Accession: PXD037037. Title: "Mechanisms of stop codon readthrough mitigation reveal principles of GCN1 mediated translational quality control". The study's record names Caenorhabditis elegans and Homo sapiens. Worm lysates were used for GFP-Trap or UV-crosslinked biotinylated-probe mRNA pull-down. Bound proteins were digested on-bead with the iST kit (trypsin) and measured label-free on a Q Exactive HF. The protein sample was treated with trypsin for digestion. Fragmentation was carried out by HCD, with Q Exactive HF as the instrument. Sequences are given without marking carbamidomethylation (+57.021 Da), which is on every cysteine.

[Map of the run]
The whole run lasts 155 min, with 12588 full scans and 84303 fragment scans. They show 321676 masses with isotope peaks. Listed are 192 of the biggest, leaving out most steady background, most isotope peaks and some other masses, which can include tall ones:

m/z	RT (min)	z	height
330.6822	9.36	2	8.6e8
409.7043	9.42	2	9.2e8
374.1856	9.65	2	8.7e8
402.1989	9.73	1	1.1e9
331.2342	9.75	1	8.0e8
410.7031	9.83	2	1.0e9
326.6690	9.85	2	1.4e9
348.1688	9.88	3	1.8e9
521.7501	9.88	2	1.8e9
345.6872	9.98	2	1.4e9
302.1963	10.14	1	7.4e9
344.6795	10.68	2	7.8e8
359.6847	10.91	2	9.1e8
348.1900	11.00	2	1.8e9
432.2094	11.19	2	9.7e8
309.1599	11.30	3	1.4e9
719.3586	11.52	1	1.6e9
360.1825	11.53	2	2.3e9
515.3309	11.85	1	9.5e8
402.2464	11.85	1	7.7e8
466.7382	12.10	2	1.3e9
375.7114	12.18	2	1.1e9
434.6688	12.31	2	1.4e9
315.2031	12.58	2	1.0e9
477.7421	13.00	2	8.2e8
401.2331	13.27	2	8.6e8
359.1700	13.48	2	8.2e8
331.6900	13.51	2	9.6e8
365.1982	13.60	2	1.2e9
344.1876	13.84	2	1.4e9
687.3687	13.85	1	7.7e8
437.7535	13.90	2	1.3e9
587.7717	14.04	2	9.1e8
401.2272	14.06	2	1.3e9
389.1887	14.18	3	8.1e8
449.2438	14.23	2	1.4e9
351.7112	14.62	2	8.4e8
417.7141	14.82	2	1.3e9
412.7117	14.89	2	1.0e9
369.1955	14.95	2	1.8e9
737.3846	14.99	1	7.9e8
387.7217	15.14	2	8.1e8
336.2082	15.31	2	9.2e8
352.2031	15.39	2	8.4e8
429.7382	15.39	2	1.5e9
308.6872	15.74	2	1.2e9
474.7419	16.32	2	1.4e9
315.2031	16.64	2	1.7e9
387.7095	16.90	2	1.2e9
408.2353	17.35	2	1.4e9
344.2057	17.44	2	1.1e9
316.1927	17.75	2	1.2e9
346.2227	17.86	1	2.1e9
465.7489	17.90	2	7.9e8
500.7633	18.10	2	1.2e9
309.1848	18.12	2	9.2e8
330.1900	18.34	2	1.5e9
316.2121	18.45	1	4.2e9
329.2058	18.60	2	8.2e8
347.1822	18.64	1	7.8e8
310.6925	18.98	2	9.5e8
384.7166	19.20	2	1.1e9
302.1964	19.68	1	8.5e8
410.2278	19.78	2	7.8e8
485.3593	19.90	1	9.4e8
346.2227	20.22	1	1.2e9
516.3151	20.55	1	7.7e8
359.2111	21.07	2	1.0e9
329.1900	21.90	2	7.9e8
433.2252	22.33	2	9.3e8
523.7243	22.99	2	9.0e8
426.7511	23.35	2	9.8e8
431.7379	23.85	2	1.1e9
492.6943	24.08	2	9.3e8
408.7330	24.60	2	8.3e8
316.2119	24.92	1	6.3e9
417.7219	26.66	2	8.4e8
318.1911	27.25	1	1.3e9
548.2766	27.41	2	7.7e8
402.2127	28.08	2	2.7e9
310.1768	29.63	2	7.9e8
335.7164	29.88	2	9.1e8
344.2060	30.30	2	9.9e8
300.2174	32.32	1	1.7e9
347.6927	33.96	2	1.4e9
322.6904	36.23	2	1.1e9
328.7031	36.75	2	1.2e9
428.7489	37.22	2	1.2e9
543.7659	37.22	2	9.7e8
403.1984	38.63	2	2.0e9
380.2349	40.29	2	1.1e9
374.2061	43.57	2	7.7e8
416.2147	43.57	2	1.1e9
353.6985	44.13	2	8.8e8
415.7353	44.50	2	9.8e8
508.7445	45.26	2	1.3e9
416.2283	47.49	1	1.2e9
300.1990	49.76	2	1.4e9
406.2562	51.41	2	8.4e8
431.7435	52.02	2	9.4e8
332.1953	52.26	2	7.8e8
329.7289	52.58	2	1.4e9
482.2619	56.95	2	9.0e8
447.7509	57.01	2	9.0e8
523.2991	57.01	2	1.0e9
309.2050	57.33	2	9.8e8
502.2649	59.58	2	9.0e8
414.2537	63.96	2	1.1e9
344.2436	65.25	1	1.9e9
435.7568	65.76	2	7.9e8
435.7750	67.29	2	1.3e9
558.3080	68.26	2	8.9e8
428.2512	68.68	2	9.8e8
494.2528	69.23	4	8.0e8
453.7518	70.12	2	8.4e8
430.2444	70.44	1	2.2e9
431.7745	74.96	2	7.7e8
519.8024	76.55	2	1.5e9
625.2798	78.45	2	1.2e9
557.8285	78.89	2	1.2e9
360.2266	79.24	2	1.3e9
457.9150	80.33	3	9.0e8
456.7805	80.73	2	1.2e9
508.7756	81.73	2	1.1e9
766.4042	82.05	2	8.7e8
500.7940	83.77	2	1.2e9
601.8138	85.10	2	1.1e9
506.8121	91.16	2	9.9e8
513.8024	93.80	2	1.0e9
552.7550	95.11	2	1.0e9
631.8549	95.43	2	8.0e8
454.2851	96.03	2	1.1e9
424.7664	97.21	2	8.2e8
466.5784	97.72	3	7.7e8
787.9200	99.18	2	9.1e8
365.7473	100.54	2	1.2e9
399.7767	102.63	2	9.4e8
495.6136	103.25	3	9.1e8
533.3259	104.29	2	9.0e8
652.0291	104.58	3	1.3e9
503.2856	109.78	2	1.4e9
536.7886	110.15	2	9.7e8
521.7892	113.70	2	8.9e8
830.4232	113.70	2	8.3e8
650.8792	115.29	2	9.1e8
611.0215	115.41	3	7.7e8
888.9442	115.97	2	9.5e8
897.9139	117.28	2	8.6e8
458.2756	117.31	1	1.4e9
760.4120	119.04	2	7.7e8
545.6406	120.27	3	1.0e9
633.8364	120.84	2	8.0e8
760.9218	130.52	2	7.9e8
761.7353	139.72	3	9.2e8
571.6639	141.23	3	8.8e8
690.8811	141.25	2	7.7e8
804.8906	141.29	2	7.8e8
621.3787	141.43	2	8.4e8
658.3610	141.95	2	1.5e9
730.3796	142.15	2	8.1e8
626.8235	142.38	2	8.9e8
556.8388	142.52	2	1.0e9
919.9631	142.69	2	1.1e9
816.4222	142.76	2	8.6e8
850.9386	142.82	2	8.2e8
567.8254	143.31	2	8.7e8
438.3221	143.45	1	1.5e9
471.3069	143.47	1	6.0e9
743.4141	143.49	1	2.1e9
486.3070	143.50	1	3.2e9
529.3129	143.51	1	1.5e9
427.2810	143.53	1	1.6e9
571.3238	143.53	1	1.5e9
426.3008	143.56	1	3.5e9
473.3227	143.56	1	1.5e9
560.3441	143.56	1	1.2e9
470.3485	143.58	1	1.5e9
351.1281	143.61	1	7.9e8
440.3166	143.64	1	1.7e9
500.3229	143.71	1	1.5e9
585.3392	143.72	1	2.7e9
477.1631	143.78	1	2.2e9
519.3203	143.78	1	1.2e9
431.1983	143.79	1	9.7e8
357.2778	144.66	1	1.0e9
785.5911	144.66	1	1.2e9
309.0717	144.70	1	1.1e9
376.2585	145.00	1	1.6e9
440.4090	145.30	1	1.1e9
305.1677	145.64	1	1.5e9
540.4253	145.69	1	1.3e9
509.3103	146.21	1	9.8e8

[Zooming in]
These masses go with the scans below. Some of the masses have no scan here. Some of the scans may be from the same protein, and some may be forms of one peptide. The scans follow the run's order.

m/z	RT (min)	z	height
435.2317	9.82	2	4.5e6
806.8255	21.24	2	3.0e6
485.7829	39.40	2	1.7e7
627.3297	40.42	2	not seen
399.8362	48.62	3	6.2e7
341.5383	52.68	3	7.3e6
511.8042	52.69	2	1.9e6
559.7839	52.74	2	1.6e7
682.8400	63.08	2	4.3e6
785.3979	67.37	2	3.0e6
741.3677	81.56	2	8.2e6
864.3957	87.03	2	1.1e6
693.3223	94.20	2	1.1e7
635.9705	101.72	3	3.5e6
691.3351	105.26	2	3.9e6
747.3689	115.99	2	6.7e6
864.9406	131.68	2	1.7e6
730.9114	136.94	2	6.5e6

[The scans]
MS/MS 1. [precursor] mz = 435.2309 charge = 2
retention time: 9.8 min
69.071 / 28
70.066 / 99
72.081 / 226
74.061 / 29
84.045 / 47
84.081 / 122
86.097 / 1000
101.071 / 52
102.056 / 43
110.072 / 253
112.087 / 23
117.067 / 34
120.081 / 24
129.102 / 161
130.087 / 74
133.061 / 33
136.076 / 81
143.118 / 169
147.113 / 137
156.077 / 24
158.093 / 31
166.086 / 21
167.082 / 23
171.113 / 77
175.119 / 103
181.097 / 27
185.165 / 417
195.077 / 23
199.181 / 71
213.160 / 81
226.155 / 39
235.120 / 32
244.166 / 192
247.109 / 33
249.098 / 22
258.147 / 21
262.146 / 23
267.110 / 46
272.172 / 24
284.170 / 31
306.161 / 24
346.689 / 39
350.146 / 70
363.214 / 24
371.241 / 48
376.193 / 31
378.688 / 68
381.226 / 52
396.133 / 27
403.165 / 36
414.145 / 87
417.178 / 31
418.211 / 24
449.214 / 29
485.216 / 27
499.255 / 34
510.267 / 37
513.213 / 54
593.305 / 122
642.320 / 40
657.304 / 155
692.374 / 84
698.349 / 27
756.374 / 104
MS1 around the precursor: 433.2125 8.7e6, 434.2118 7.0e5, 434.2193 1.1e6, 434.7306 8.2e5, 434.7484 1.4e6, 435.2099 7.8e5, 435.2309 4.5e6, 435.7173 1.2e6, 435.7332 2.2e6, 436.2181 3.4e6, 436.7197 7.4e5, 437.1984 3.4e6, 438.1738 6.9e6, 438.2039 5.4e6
Assigned peaks:
70.066 Imm-P
72.081 Imm-V
84.045 Imm-E-18
84.081 Imm-K-17
86.097 Imm-L/I
102.056 Imm-E
110.072 Imm-H
129.102 y1-18
130.087 y1-17
147.113 y1
185.165 a2
213.160 b2
226.155 y2-18
235.120 internal HP
244.166 y2
247.109 internal VM(ox)
249.098 internal EH-18
267.110 internal EH
346.689 y6-64^2
363.214 y3-18
378.688 y6^2
381.226 y3
396.133 internal M(ox)EH-18
414.145 internal M(ox)EH
510.267 y4
513.213 internal VM(ox)EH
593.305 y5-64
657.304 y5
692.374 y6-64
756.374 y6
Sequence: IVM(ox)EHPK, probability 0.99
From: Cytochrome Oxidase Assembly subunits (coa-1, D6RYE0)

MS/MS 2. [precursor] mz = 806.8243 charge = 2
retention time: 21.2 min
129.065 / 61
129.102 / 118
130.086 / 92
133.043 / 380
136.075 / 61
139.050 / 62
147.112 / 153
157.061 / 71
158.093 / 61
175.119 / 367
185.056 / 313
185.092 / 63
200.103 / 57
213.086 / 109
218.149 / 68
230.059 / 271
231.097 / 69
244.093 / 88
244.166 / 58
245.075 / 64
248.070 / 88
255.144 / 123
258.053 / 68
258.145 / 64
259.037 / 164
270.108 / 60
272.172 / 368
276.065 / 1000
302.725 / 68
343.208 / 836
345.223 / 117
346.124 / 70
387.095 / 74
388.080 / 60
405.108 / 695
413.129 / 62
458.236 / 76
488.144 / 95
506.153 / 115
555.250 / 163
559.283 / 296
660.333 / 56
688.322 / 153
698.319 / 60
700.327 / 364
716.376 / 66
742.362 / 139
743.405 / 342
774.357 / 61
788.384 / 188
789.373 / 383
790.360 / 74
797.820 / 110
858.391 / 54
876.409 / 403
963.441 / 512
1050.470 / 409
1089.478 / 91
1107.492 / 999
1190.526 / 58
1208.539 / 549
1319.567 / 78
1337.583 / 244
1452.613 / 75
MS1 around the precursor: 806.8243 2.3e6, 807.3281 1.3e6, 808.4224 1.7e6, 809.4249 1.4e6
Assigned peaks:
133.043 a1
158.093 y1-17
175.119 y1
213.086 internal ET-18
231.097 internal ET
245.075 internal DE
248.070 a2
255.144 y2-17
258.053 b2-18
272.172 y2
276.065 b2
343.208 y3
346.124 internal DET
387.095 b3-18
405.108 b3
458.236 y4
488.144 b4-18
506.153 b4
559.283 y5
688.322 y6
789.373 y7
797.820 parent-18^2
858.391 y8-18
876.409 y8
963.441 y9
1050.470 y10
1089.478 y11-18
1107.492 y11
1190.526 y12-18
1208.539 y12
1319.567 y13-18
1337.583 y13
1452.613 y14
Sequence: CDETGSSSTETDAPR, probability 0.99
From: Myelin regulatory factor homolog 2 (myrf-2, D9PTN5)

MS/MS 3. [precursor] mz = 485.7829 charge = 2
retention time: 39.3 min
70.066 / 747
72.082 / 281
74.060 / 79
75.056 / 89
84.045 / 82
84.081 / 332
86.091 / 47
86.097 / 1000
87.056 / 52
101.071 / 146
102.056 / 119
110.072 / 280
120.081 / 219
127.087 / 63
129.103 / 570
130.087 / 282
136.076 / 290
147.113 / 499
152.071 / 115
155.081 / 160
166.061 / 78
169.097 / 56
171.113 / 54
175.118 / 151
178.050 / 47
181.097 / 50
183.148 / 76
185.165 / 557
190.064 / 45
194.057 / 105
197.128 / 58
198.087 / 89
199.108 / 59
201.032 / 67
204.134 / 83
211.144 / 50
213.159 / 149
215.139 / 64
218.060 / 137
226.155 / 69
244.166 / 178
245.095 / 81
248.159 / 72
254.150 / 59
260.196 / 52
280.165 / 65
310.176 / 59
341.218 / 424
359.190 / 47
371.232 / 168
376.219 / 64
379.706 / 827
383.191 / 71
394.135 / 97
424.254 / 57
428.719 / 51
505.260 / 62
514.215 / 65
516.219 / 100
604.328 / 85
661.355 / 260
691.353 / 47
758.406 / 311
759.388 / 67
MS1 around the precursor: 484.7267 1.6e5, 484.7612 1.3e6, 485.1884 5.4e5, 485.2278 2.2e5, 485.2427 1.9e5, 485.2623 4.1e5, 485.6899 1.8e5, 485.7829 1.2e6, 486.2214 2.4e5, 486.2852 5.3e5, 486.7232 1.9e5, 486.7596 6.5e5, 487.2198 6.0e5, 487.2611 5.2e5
Assigned peaks:
70.066 Imm-P
72.082 Imm-V
74.060 Imm-T
84.045 Imm-E-18
84.081 Imm-K-17
86.097 Imm-L/I
101.071 Imm-Q
102.056 Imm-E
127.087 internal PG-28
129.103 y1-18
130.087 y1-17
147.113 y1
155.081 internal PG
185.165 a2
197.128 internal VP
213.159 b2
248.159 y2
254.150 internal VPG
359.190 y3-17
376.219 y3
379.706 y7^2
383.191 internal PGVE
505.260 y4
604.328 y5
661.355 y6
758.406 y7
Sequence: IVPGVEQTK, probability 0.99
From: Dipeptidyl peptidase 3 (dpt-1, G5ECW7)

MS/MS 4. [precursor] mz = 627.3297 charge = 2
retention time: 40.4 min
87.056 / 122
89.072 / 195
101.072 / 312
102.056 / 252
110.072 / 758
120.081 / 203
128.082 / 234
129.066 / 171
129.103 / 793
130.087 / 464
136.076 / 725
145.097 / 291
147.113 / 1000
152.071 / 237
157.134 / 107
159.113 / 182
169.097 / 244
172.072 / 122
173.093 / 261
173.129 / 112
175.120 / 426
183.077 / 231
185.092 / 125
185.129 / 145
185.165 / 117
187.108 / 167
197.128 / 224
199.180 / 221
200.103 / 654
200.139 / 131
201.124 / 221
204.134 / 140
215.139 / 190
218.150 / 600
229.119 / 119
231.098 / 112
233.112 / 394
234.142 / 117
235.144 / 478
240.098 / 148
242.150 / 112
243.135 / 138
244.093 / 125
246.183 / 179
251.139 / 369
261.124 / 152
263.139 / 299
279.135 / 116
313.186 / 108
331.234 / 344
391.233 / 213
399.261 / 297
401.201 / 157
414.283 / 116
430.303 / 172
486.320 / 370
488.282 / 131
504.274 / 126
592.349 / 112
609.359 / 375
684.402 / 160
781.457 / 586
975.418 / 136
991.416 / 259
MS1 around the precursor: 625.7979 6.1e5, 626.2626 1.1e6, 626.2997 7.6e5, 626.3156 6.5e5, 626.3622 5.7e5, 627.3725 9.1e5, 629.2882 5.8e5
Assigned peaks:
87.056 Imm-N
102.056 Imm-E
129.103 y1-18
130.087 y1-17
145.097 a2
147.113 y1
173.093 b2
187.108 y2-17
204.134 y2
391.233 y9^2
488.282 y6
684.402 y8
781.457 y9
Sequence: TAGNEPPVGAGVGK, probability 0.90
From: Anillin-like protein 1 (ani-1, Q9XTT4)

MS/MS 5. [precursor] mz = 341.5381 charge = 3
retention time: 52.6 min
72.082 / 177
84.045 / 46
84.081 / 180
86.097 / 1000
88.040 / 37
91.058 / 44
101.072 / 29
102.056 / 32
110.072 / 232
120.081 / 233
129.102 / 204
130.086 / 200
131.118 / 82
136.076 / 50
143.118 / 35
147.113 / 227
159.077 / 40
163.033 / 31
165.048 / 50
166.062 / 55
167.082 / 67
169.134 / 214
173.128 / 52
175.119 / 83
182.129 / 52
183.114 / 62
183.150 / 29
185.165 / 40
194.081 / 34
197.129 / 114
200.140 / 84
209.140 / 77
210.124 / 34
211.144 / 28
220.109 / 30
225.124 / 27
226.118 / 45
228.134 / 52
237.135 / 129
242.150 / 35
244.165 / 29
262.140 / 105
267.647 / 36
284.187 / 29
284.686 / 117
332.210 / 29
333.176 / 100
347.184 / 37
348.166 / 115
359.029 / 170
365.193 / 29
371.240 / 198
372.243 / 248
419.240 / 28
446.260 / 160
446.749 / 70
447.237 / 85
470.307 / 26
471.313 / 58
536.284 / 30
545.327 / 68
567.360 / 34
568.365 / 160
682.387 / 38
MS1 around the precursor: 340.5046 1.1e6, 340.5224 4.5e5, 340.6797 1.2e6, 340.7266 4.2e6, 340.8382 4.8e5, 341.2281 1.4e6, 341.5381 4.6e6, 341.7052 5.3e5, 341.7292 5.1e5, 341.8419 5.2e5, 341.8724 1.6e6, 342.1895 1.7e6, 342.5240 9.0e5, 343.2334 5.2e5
Assigned peaks:
72.082 Imm-V
84.045 Imm-Q-17
84.081 Imm-K-17
86.097 Imm-L/I
88.040 Imm-D
101.072 Imm-Q
110.072 Imm-H
129.102 y1-18
130.086 y1-17
147.113 y1
225.124 b2-17
228.134 y6^3
242.150 b2
262.140 y2
333.176 y3
365.193 internal QVH
446.260 y4
446.749 y8-17^2
545.327 y5
682.387 y6
Sequence: LQVHVLADK, probability 0.99
From: Myelin regulatory factor homolog 2 (myrf-2, D9PTN5)

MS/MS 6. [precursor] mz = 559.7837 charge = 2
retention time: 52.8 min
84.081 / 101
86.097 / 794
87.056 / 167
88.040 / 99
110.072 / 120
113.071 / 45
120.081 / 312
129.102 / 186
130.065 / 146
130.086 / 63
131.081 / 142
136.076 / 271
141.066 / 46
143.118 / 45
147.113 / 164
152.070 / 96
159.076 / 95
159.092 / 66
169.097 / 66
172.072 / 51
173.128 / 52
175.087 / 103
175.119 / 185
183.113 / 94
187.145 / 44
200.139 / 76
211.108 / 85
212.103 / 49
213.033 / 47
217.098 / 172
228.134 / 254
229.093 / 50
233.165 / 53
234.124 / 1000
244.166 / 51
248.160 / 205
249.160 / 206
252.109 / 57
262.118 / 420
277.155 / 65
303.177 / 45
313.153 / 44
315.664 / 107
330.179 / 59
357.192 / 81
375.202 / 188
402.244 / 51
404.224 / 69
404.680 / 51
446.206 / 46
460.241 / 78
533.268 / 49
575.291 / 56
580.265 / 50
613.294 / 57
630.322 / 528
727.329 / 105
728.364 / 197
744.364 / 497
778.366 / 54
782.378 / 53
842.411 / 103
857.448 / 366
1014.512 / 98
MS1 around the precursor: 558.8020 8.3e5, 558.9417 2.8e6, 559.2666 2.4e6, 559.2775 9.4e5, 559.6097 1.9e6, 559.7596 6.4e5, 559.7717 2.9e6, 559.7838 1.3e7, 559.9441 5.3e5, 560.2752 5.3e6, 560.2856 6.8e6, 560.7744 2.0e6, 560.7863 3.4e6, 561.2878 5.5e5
Assigned peaks:
86.097 Imm-L/I
87.056 a1
120.081 Imm-F
175.119 y1
200.139 internal IN-28
212.103 internal NP
228.134 internal IN
234.124 a2
262.118 b2
303.177 y2
315.664 y5^2
357.192 b3-18
375.202 b3
404.224 y3
533.268 y4
613.294 y5-17
630.322 y5
744.364 y6
857.448 y7
Sequence: NFINPETQR, probability 0.99
From: Gamma-glutamyltranspeptidase 1 (C53D5.5, Q9N5V4)

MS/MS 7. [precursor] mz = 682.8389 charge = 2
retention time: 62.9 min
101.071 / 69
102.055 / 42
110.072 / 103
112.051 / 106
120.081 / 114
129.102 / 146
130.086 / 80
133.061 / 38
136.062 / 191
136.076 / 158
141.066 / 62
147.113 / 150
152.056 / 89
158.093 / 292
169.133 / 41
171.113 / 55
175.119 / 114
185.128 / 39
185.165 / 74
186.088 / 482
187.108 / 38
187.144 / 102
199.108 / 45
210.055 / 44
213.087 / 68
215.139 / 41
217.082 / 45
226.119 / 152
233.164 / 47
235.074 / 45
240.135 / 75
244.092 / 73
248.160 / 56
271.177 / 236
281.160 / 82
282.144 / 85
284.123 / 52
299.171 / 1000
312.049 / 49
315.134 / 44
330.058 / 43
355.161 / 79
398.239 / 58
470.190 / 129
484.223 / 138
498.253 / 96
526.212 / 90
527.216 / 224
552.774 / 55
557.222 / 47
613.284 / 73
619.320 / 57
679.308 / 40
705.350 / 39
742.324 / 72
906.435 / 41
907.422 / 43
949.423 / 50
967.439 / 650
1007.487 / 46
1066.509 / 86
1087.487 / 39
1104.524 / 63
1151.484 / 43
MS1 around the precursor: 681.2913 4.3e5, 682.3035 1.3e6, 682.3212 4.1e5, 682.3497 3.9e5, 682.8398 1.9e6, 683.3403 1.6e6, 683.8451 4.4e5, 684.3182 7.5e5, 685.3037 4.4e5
Assigned peaks:
101.071 Imm-Q
102.055 Imm-E
129.102 y1-18
130.086 y1-17
136.076 Imm-Y
147.113 y1
158.093 a2
185.128 internal AL
186.088 b2
226.119 internal PQ
248.160 y2
271.177 a3
281.160 b3-18
282.144 b3-17
299.171 b3
355.161 internal PQE
398.239 b4
470.190 internal PQED
484.223 y8^2
498.253 y4
557.222 internal PQEDS
613.284 y5
742.324 y6
949.423 y8-18
967.439 y8
1066.509 y9
Sequence: NALVPQEDSYTK, probability 0.99
From: Protein transport protein Sec24C (sec-24.1, Q19371)

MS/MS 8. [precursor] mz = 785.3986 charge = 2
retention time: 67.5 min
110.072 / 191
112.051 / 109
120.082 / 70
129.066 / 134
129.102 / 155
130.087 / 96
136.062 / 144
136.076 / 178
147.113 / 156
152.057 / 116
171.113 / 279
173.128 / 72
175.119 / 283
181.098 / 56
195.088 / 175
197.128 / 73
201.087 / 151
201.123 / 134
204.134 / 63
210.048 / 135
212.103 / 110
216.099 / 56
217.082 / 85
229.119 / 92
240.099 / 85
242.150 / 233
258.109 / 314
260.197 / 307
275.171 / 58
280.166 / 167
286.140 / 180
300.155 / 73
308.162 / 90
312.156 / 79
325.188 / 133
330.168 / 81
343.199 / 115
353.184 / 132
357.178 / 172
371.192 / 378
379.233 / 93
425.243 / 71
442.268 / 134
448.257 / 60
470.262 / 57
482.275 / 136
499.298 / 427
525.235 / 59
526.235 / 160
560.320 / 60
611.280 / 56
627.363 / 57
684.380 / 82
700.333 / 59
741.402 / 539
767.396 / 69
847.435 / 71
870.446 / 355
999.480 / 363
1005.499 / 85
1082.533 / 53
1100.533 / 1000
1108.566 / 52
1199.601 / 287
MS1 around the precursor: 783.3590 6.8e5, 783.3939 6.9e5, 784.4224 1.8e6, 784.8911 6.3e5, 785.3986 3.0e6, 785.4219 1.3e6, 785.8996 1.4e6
Assigned peaks:
129.066 internal GA
171.113 b2
173.128 internal VT-28
175.119 y1
201.087 internal AE
201.123 internal VT
212.103 internal PN
229.119 internal EV
240.099 internal GAE-18
242.150 b3
258.109 internal GAE
300.155 internal AEV
312.156 internal EVT-18
325.188 internal PNI
330.168 internal EVT
343.199 a4
353.184 b4-18
357.178 internal GAEV
371.192 b4
442.268 a5
470.262 b5
482.275 y4-17
499.298 y4
627.363 y5
684.380 y6
741.402 y7
870.446 y8
999.480 y9
1082.533 y10-18
1100.533 y10
1199.601 y11
Sequence: LGAEVTEEGGQPNIR, probability 0.99
From: Myelin regulatory factor homolog 2 (myrf-2, D9PTN5)

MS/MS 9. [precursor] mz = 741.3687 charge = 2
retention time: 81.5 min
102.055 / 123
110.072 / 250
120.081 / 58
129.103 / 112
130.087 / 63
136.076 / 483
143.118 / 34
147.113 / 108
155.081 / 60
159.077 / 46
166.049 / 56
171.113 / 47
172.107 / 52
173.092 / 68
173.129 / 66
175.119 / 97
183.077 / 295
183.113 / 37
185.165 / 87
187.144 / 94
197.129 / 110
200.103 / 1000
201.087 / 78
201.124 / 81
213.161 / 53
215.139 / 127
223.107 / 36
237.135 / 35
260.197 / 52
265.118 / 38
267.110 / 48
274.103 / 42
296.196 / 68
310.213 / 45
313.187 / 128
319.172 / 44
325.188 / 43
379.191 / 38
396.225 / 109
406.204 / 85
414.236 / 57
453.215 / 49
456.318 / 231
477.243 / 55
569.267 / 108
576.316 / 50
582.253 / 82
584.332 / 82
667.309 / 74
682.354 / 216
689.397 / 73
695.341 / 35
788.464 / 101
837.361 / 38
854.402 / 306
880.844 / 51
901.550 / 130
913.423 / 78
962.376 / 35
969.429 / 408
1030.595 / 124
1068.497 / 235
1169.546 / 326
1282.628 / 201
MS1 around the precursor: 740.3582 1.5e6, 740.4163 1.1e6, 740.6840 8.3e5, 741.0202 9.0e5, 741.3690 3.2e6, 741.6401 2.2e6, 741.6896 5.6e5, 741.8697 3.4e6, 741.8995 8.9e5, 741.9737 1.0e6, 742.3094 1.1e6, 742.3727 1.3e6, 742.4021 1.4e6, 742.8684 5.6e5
Assigned peaks:
136.076 Imm-Y
172.107 a2
173.129 internal TV-28
175.119 y1
183.077 b2-17
183.113 internal TV-18
187.144 internal LT-28
197.129 internal LT-18
200.103 b2
201.124 internal TV
215.139 internal LT
313.187 b3
319.172 y3
396.225 b4-18
406.204 y4
414.236 b4
569.267 y5
682.354 y6
854.402 y8
969.429 y9
1068.497 y10
1169.546 y11
1282.628 y12
Sequence: AQLTVDGDIYSSGR, probability 0.99
From: Myelin regulatory factor homolog 2 (myrf-2, D9PTN5)
Likely also present: TDVHEIVLVGGSTR (2+), giving y5 477.243, b5 582.253, y7 689.397, b6 695.341, y8 788.464, y9 901.550, y10 1030.595

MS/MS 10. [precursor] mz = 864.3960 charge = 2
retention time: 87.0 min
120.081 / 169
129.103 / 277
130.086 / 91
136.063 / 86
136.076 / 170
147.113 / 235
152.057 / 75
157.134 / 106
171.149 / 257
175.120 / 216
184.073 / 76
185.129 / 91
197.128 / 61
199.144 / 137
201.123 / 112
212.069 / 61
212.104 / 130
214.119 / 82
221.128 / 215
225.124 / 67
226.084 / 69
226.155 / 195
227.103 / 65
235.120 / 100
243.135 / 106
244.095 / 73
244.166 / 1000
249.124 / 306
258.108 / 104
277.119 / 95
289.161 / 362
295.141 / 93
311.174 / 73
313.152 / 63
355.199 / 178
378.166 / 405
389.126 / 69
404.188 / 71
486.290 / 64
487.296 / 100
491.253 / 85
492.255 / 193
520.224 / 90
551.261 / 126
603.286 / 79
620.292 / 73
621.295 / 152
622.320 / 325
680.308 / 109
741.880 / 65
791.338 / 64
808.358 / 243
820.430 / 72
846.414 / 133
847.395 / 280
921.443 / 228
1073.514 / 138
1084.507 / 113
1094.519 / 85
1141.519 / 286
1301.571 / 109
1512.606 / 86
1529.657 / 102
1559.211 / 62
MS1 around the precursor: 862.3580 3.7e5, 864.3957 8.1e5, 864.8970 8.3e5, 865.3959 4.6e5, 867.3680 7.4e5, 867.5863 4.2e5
Assigned peaks:
120.081 Imm-F
136.076 Imm-Y
171.149 a2
175.120 y1
199.144 b2
289.161 y2
389.126 internal NNC
404.188 y3
551.261 y4
680.308 y5
791.338 y6-17
808.358 y6
921.443 y7
1084.507 y8
1141.519 y9
1301.571 y10
1512.606 y12-17
1529.657 y12
Sequence: VVNNCGYIQEFDNR, probability 0.99
From: Myelin regulatory factor homolog 2 (myrf-2, D9PTN5)

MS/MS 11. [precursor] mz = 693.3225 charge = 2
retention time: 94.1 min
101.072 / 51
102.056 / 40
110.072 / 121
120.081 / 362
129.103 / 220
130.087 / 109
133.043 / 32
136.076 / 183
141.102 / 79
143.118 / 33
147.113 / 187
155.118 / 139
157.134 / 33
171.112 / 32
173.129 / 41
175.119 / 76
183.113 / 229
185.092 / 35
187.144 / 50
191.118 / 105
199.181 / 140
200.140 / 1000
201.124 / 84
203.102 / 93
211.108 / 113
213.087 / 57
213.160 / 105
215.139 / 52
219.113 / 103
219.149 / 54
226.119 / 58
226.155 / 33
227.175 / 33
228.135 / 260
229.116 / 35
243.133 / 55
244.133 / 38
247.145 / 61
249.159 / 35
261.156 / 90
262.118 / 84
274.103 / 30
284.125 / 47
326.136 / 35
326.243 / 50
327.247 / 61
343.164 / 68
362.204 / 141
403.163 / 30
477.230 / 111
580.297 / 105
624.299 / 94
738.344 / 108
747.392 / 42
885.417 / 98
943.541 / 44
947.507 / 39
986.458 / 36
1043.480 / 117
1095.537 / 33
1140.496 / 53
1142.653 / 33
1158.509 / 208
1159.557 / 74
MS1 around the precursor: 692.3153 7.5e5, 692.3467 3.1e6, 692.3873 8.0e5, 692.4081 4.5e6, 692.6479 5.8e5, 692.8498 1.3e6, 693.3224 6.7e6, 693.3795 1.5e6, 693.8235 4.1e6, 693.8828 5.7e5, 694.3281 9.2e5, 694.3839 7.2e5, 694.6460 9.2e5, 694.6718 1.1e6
Assigned peaks:
120.081 Imm-F
129.103 y1-18
130.087 y1-17
147.113 y1
200.140 a2
211.108 b2-17
228.135 b2
244.133 y2-17
261.156 y2
262.118 internal FN
274.103 internal DGT
326.136 b3-17
343.164 b3
362.204 y3
477.230 y4
624.299 y5
738.344 y6
885.417 y7
986.458 y8
1043.480 y9
1140.496 y10-18
1158.509 y10
Sequence: NLDGTFNFDTNK, probability 0.99
From: Dipeptidyl peptidase 3 (dpt-1, G5ECW7)

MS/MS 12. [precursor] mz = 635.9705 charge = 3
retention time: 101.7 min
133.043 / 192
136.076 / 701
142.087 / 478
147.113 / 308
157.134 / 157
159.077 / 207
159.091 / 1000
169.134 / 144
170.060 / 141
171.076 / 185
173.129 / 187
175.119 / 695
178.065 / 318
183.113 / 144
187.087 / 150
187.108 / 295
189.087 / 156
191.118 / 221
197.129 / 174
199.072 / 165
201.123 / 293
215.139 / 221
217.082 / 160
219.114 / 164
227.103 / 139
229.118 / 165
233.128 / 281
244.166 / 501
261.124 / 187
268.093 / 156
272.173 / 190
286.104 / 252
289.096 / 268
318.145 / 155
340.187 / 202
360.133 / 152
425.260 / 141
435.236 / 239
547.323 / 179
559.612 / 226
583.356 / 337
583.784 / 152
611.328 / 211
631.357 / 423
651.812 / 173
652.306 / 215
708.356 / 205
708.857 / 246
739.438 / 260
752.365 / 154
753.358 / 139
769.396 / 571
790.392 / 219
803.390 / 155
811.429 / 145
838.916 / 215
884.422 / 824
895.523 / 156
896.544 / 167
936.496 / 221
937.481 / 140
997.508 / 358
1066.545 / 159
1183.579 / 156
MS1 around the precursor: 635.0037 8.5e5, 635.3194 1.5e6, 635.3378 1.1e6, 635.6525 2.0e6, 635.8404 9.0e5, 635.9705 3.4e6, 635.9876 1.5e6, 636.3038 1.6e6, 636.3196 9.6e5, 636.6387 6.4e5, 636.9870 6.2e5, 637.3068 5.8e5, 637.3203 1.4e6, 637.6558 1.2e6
Assigned peaks:
133.043 a1
136.076 Imm-Y
159.091 Imm-W
175.119 y1
289.096 b2
360.133 b3
425.260 y3
583.784 y10-17^2
611.328 y5
752.365 y7-17
769.396 y7
884.422 y8
997.508 y9
1183.579 y10
Sequence: CQATYVWIDGTGEHLR, probability 0.99
From: glutamine synthetase (gln-6, O02225)

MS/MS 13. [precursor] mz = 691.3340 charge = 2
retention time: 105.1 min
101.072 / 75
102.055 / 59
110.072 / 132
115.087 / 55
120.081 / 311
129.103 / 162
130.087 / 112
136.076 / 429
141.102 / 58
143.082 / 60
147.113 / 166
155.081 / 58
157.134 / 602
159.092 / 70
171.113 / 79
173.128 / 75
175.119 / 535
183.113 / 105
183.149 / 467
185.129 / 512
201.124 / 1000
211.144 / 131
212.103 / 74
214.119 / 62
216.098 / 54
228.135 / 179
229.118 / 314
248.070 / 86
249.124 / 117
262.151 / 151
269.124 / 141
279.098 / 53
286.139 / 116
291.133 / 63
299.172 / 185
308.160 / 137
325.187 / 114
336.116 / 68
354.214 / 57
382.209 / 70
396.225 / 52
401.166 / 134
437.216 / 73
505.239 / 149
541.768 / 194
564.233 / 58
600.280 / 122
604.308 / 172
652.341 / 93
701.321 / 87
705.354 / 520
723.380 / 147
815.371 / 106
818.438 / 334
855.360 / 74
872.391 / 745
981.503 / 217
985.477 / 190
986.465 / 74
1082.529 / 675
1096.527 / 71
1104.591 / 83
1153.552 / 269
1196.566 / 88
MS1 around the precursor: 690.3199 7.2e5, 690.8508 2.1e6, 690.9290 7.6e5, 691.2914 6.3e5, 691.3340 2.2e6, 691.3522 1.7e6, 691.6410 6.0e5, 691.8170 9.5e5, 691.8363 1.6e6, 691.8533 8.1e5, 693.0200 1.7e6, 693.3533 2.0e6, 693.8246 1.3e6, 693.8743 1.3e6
Assigned peaks:
102.055 Imm-E
136.076 Imm-Y
175.119 y1
201.124 a2
229.118 b2
262.151 y2
286.139 b3
401.166 b4
505.239 y4
564.233 b5
604.308 y5
705.354 y6
818.438 y7
981.503 y8
1096.527 y9
1153.552 y10
Sequence: DLGDYLTVNESR, probability 0.99
From: Myelin regulatory factor homolog 2 (myrf-2, D9PTN5)

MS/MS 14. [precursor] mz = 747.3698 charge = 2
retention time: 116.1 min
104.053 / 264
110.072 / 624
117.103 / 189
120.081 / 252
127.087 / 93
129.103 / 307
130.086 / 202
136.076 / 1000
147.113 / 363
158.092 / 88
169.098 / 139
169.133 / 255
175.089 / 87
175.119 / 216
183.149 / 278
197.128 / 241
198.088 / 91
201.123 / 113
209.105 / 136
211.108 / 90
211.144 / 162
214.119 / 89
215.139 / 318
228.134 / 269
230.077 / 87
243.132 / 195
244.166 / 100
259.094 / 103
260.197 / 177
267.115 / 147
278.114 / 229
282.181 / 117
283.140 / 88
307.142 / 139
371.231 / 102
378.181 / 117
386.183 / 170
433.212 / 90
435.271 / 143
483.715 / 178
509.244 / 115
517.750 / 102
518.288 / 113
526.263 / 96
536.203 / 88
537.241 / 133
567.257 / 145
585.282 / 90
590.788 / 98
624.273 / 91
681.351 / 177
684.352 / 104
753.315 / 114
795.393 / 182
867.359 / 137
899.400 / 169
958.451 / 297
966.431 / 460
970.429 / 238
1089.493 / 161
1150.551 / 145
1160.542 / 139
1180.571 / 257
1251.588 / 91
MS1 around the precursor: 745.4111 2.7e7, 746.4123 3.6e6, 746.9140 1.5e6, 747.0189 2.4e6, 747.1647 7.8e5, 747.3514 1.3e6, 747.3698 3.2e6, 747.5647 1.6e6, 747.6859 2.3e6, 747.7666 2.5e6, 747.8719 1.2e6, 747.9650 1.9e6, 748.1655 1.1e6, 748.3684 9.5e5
Assigned peaks:
104.053 Imm-M
136.076 Imm-Y
158.092 y1-17
175.119 y1
215.139 a2
243.132 b2
282.181 internal IAP
590.788 y10^2
899.400 y7
970.429 y8
1180.571 y10
1251.588 y11
Sequence: EIAPLAATEEMYR, probability 0.65
From: Gamma-glutamyltranspeptidase 1 (C53D5.5, Q9N5V4), if the peptide is right

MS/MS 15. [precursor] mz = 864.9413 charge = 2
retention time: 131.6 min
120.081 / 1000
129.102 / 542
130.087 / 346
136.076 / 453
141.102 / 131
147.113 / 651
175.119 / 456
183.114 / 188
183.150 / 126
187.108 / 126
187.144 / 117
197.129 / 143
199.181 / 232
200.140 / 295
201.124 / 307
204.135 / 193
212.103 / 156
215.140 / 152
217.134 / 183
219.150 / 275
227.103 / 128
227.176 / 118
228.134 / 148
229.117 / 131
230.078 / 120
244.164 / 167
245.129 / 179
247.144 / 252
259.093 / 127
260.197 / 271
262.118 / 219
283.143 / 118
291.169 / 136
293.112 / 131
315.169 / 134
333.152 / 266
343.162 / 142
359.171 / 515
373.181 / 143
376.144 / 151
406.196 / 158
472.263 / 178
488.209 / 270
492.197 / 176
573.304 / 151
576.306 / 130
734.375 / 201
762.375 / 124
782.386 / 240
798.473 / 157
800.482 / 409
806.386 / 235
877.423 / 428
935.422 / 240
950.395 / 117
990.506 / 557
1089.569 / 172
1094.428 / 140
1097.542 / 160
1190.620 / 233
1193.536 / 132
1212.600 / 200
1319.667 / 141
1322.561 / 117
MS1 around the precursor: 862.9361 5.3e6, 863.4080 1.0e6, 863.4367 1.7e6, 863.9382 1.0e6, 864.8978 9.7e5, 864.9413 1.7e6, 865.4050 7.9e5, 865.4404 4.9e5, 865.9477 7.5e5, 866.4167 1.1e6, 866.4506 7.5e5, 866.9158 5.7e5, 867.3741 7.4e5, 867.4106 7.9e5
Assigned peaks:
120.081 Imm-F
136.076 Imm-Y
175.119 y1
219.150 a2
247.144 b2
806.386 y6
877.423 y7
990.506 y8
1089.569 y9
1190.620 y10
1319.667 y11
Sequence: VFYETVLATQELCR, probability 0.99
From: Myelin regulatory factor homolog 2 (myrf-2, D9PTN5)

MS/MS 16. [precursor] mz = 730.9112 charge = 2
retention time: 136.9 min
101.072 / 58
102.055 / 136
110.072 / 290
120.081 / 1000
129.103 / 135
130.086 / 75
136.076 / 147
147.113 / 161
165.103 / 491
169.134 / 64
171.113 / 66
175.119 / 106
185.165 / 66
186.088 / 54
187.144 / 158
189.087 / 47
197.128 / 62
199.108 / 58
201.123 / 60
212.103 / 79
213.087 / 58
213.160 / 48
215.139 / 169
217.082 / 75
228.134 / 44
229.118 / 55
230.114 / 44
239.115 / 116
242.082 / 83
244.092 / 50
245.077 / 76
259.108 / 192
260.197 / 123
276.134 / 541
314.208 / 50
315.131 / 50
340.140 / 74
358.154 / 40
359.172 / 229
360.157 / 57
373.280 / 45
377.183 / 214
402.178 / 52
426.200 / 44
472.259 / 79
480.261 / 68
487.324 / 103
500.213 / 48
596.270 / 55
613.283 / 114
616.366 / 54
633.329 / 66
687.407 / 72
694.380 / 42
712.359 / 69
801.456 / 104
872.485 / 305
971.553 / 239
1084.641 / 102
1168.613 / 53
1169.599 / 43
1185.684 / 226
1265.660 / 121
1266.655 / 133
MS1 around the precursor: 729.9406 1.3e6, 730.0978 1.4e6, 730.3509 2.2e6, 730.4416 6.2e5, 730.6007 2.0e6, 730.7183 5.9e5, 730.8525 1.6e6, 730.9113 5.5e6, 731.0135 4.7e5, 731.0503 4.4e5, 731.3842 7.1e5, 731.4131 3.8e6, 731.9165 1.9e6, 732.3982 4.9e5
Assigned peaks:
101.072 Imm-Q
102.055 Imm-E
120.081 Imm-F
129.103 y1-18
130.086 y1-17
147.113 y1
171.113 internal VA
185.165 internal LV-28
186.088 internal AN
187.144 internal TL-28
197.128 internal TL-18
212.103 internal QT-18
213.160 internal LV
215.139 internal TL
228.134 internal NI
230.114 internal QT
244.092 internal EN
259.108 b2-17
260.197 y2
276.134 b2
314.208 internal TLV
315.131 internal NAE
359.172 b3-18
360.157 b3-17
373.280 y3
377.183 b3
472.259 b4-18
487.324 y4
616.366 y5
687.407 y6
872.485 y8
971.553 y9
1084.641 y10
1185.684 y11
Sequence: FQTLVANAENILK, probability 0.99
From: Dipeptidyl peptidase 3 (dpt-1, G5ECW7)

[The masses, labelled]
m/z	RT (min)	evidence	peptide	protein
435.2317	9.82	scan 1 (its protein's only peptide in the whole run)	IVM(ox)EHPK	coa-1 (rests on one peptide)
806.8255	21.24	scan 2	CDETGSSSTETDAPR	myrf-2
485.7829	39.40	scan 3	IVPGVEQTK	dpt-1
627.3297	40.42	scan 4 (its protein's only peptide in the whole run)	TAGNEPPVGAGVGK	ani-1 (rests on one peptide)
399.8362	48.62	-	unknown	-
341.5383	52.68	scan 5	LQVHVLADK	myrf-2
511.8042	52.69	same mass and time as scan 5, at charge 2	LQVHVLADK	myrf-2
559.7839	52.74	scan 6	NFINPETQR	C53D5.5
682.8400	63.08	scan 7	NALVPQEDSYTK	sec-24.1
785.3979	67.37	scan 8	LGAEVTEEGGQPNIR	myrf-2
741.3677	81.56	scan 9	AQLTVDGDIYSSGR	myrf-2
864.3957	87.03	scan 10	VVNNCGYIQEFDNR	myrf-2
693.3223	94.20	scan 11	NLDGTFNFDTNK	dpt-1
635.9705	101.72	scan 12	CQATYVWIDGTGEHLR	gln-6
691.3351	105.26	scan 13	DLGDYLTVNESR	myrf-2
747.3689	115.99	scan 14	EIAPLAATEEMYR (uncertain)	C53D5.5, if the peptide is right
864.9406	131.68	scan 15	VFYETVLATQELCR	myrf-2
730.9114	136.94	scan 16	FQTLVANAENILK	dpt-1

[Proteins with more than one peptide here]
- Scans 2, 5, 8, 9, 10, 13 and 15: 7 peptides of Myelin regulatory factor homolog 2 (myrf-2, D9PTN5). These scans cover residues 308-322, 345-353, 542-555, 625-650, 915-928 and 930-944 of its 1009 residues.
- Scans 3, 11 and 16: 3 peptides of Dipeptidyl peptidase 3 (dpt-1, G5ECW7). These scans cover residues 154-162, 372-384 and 490-501 of its 745 residues.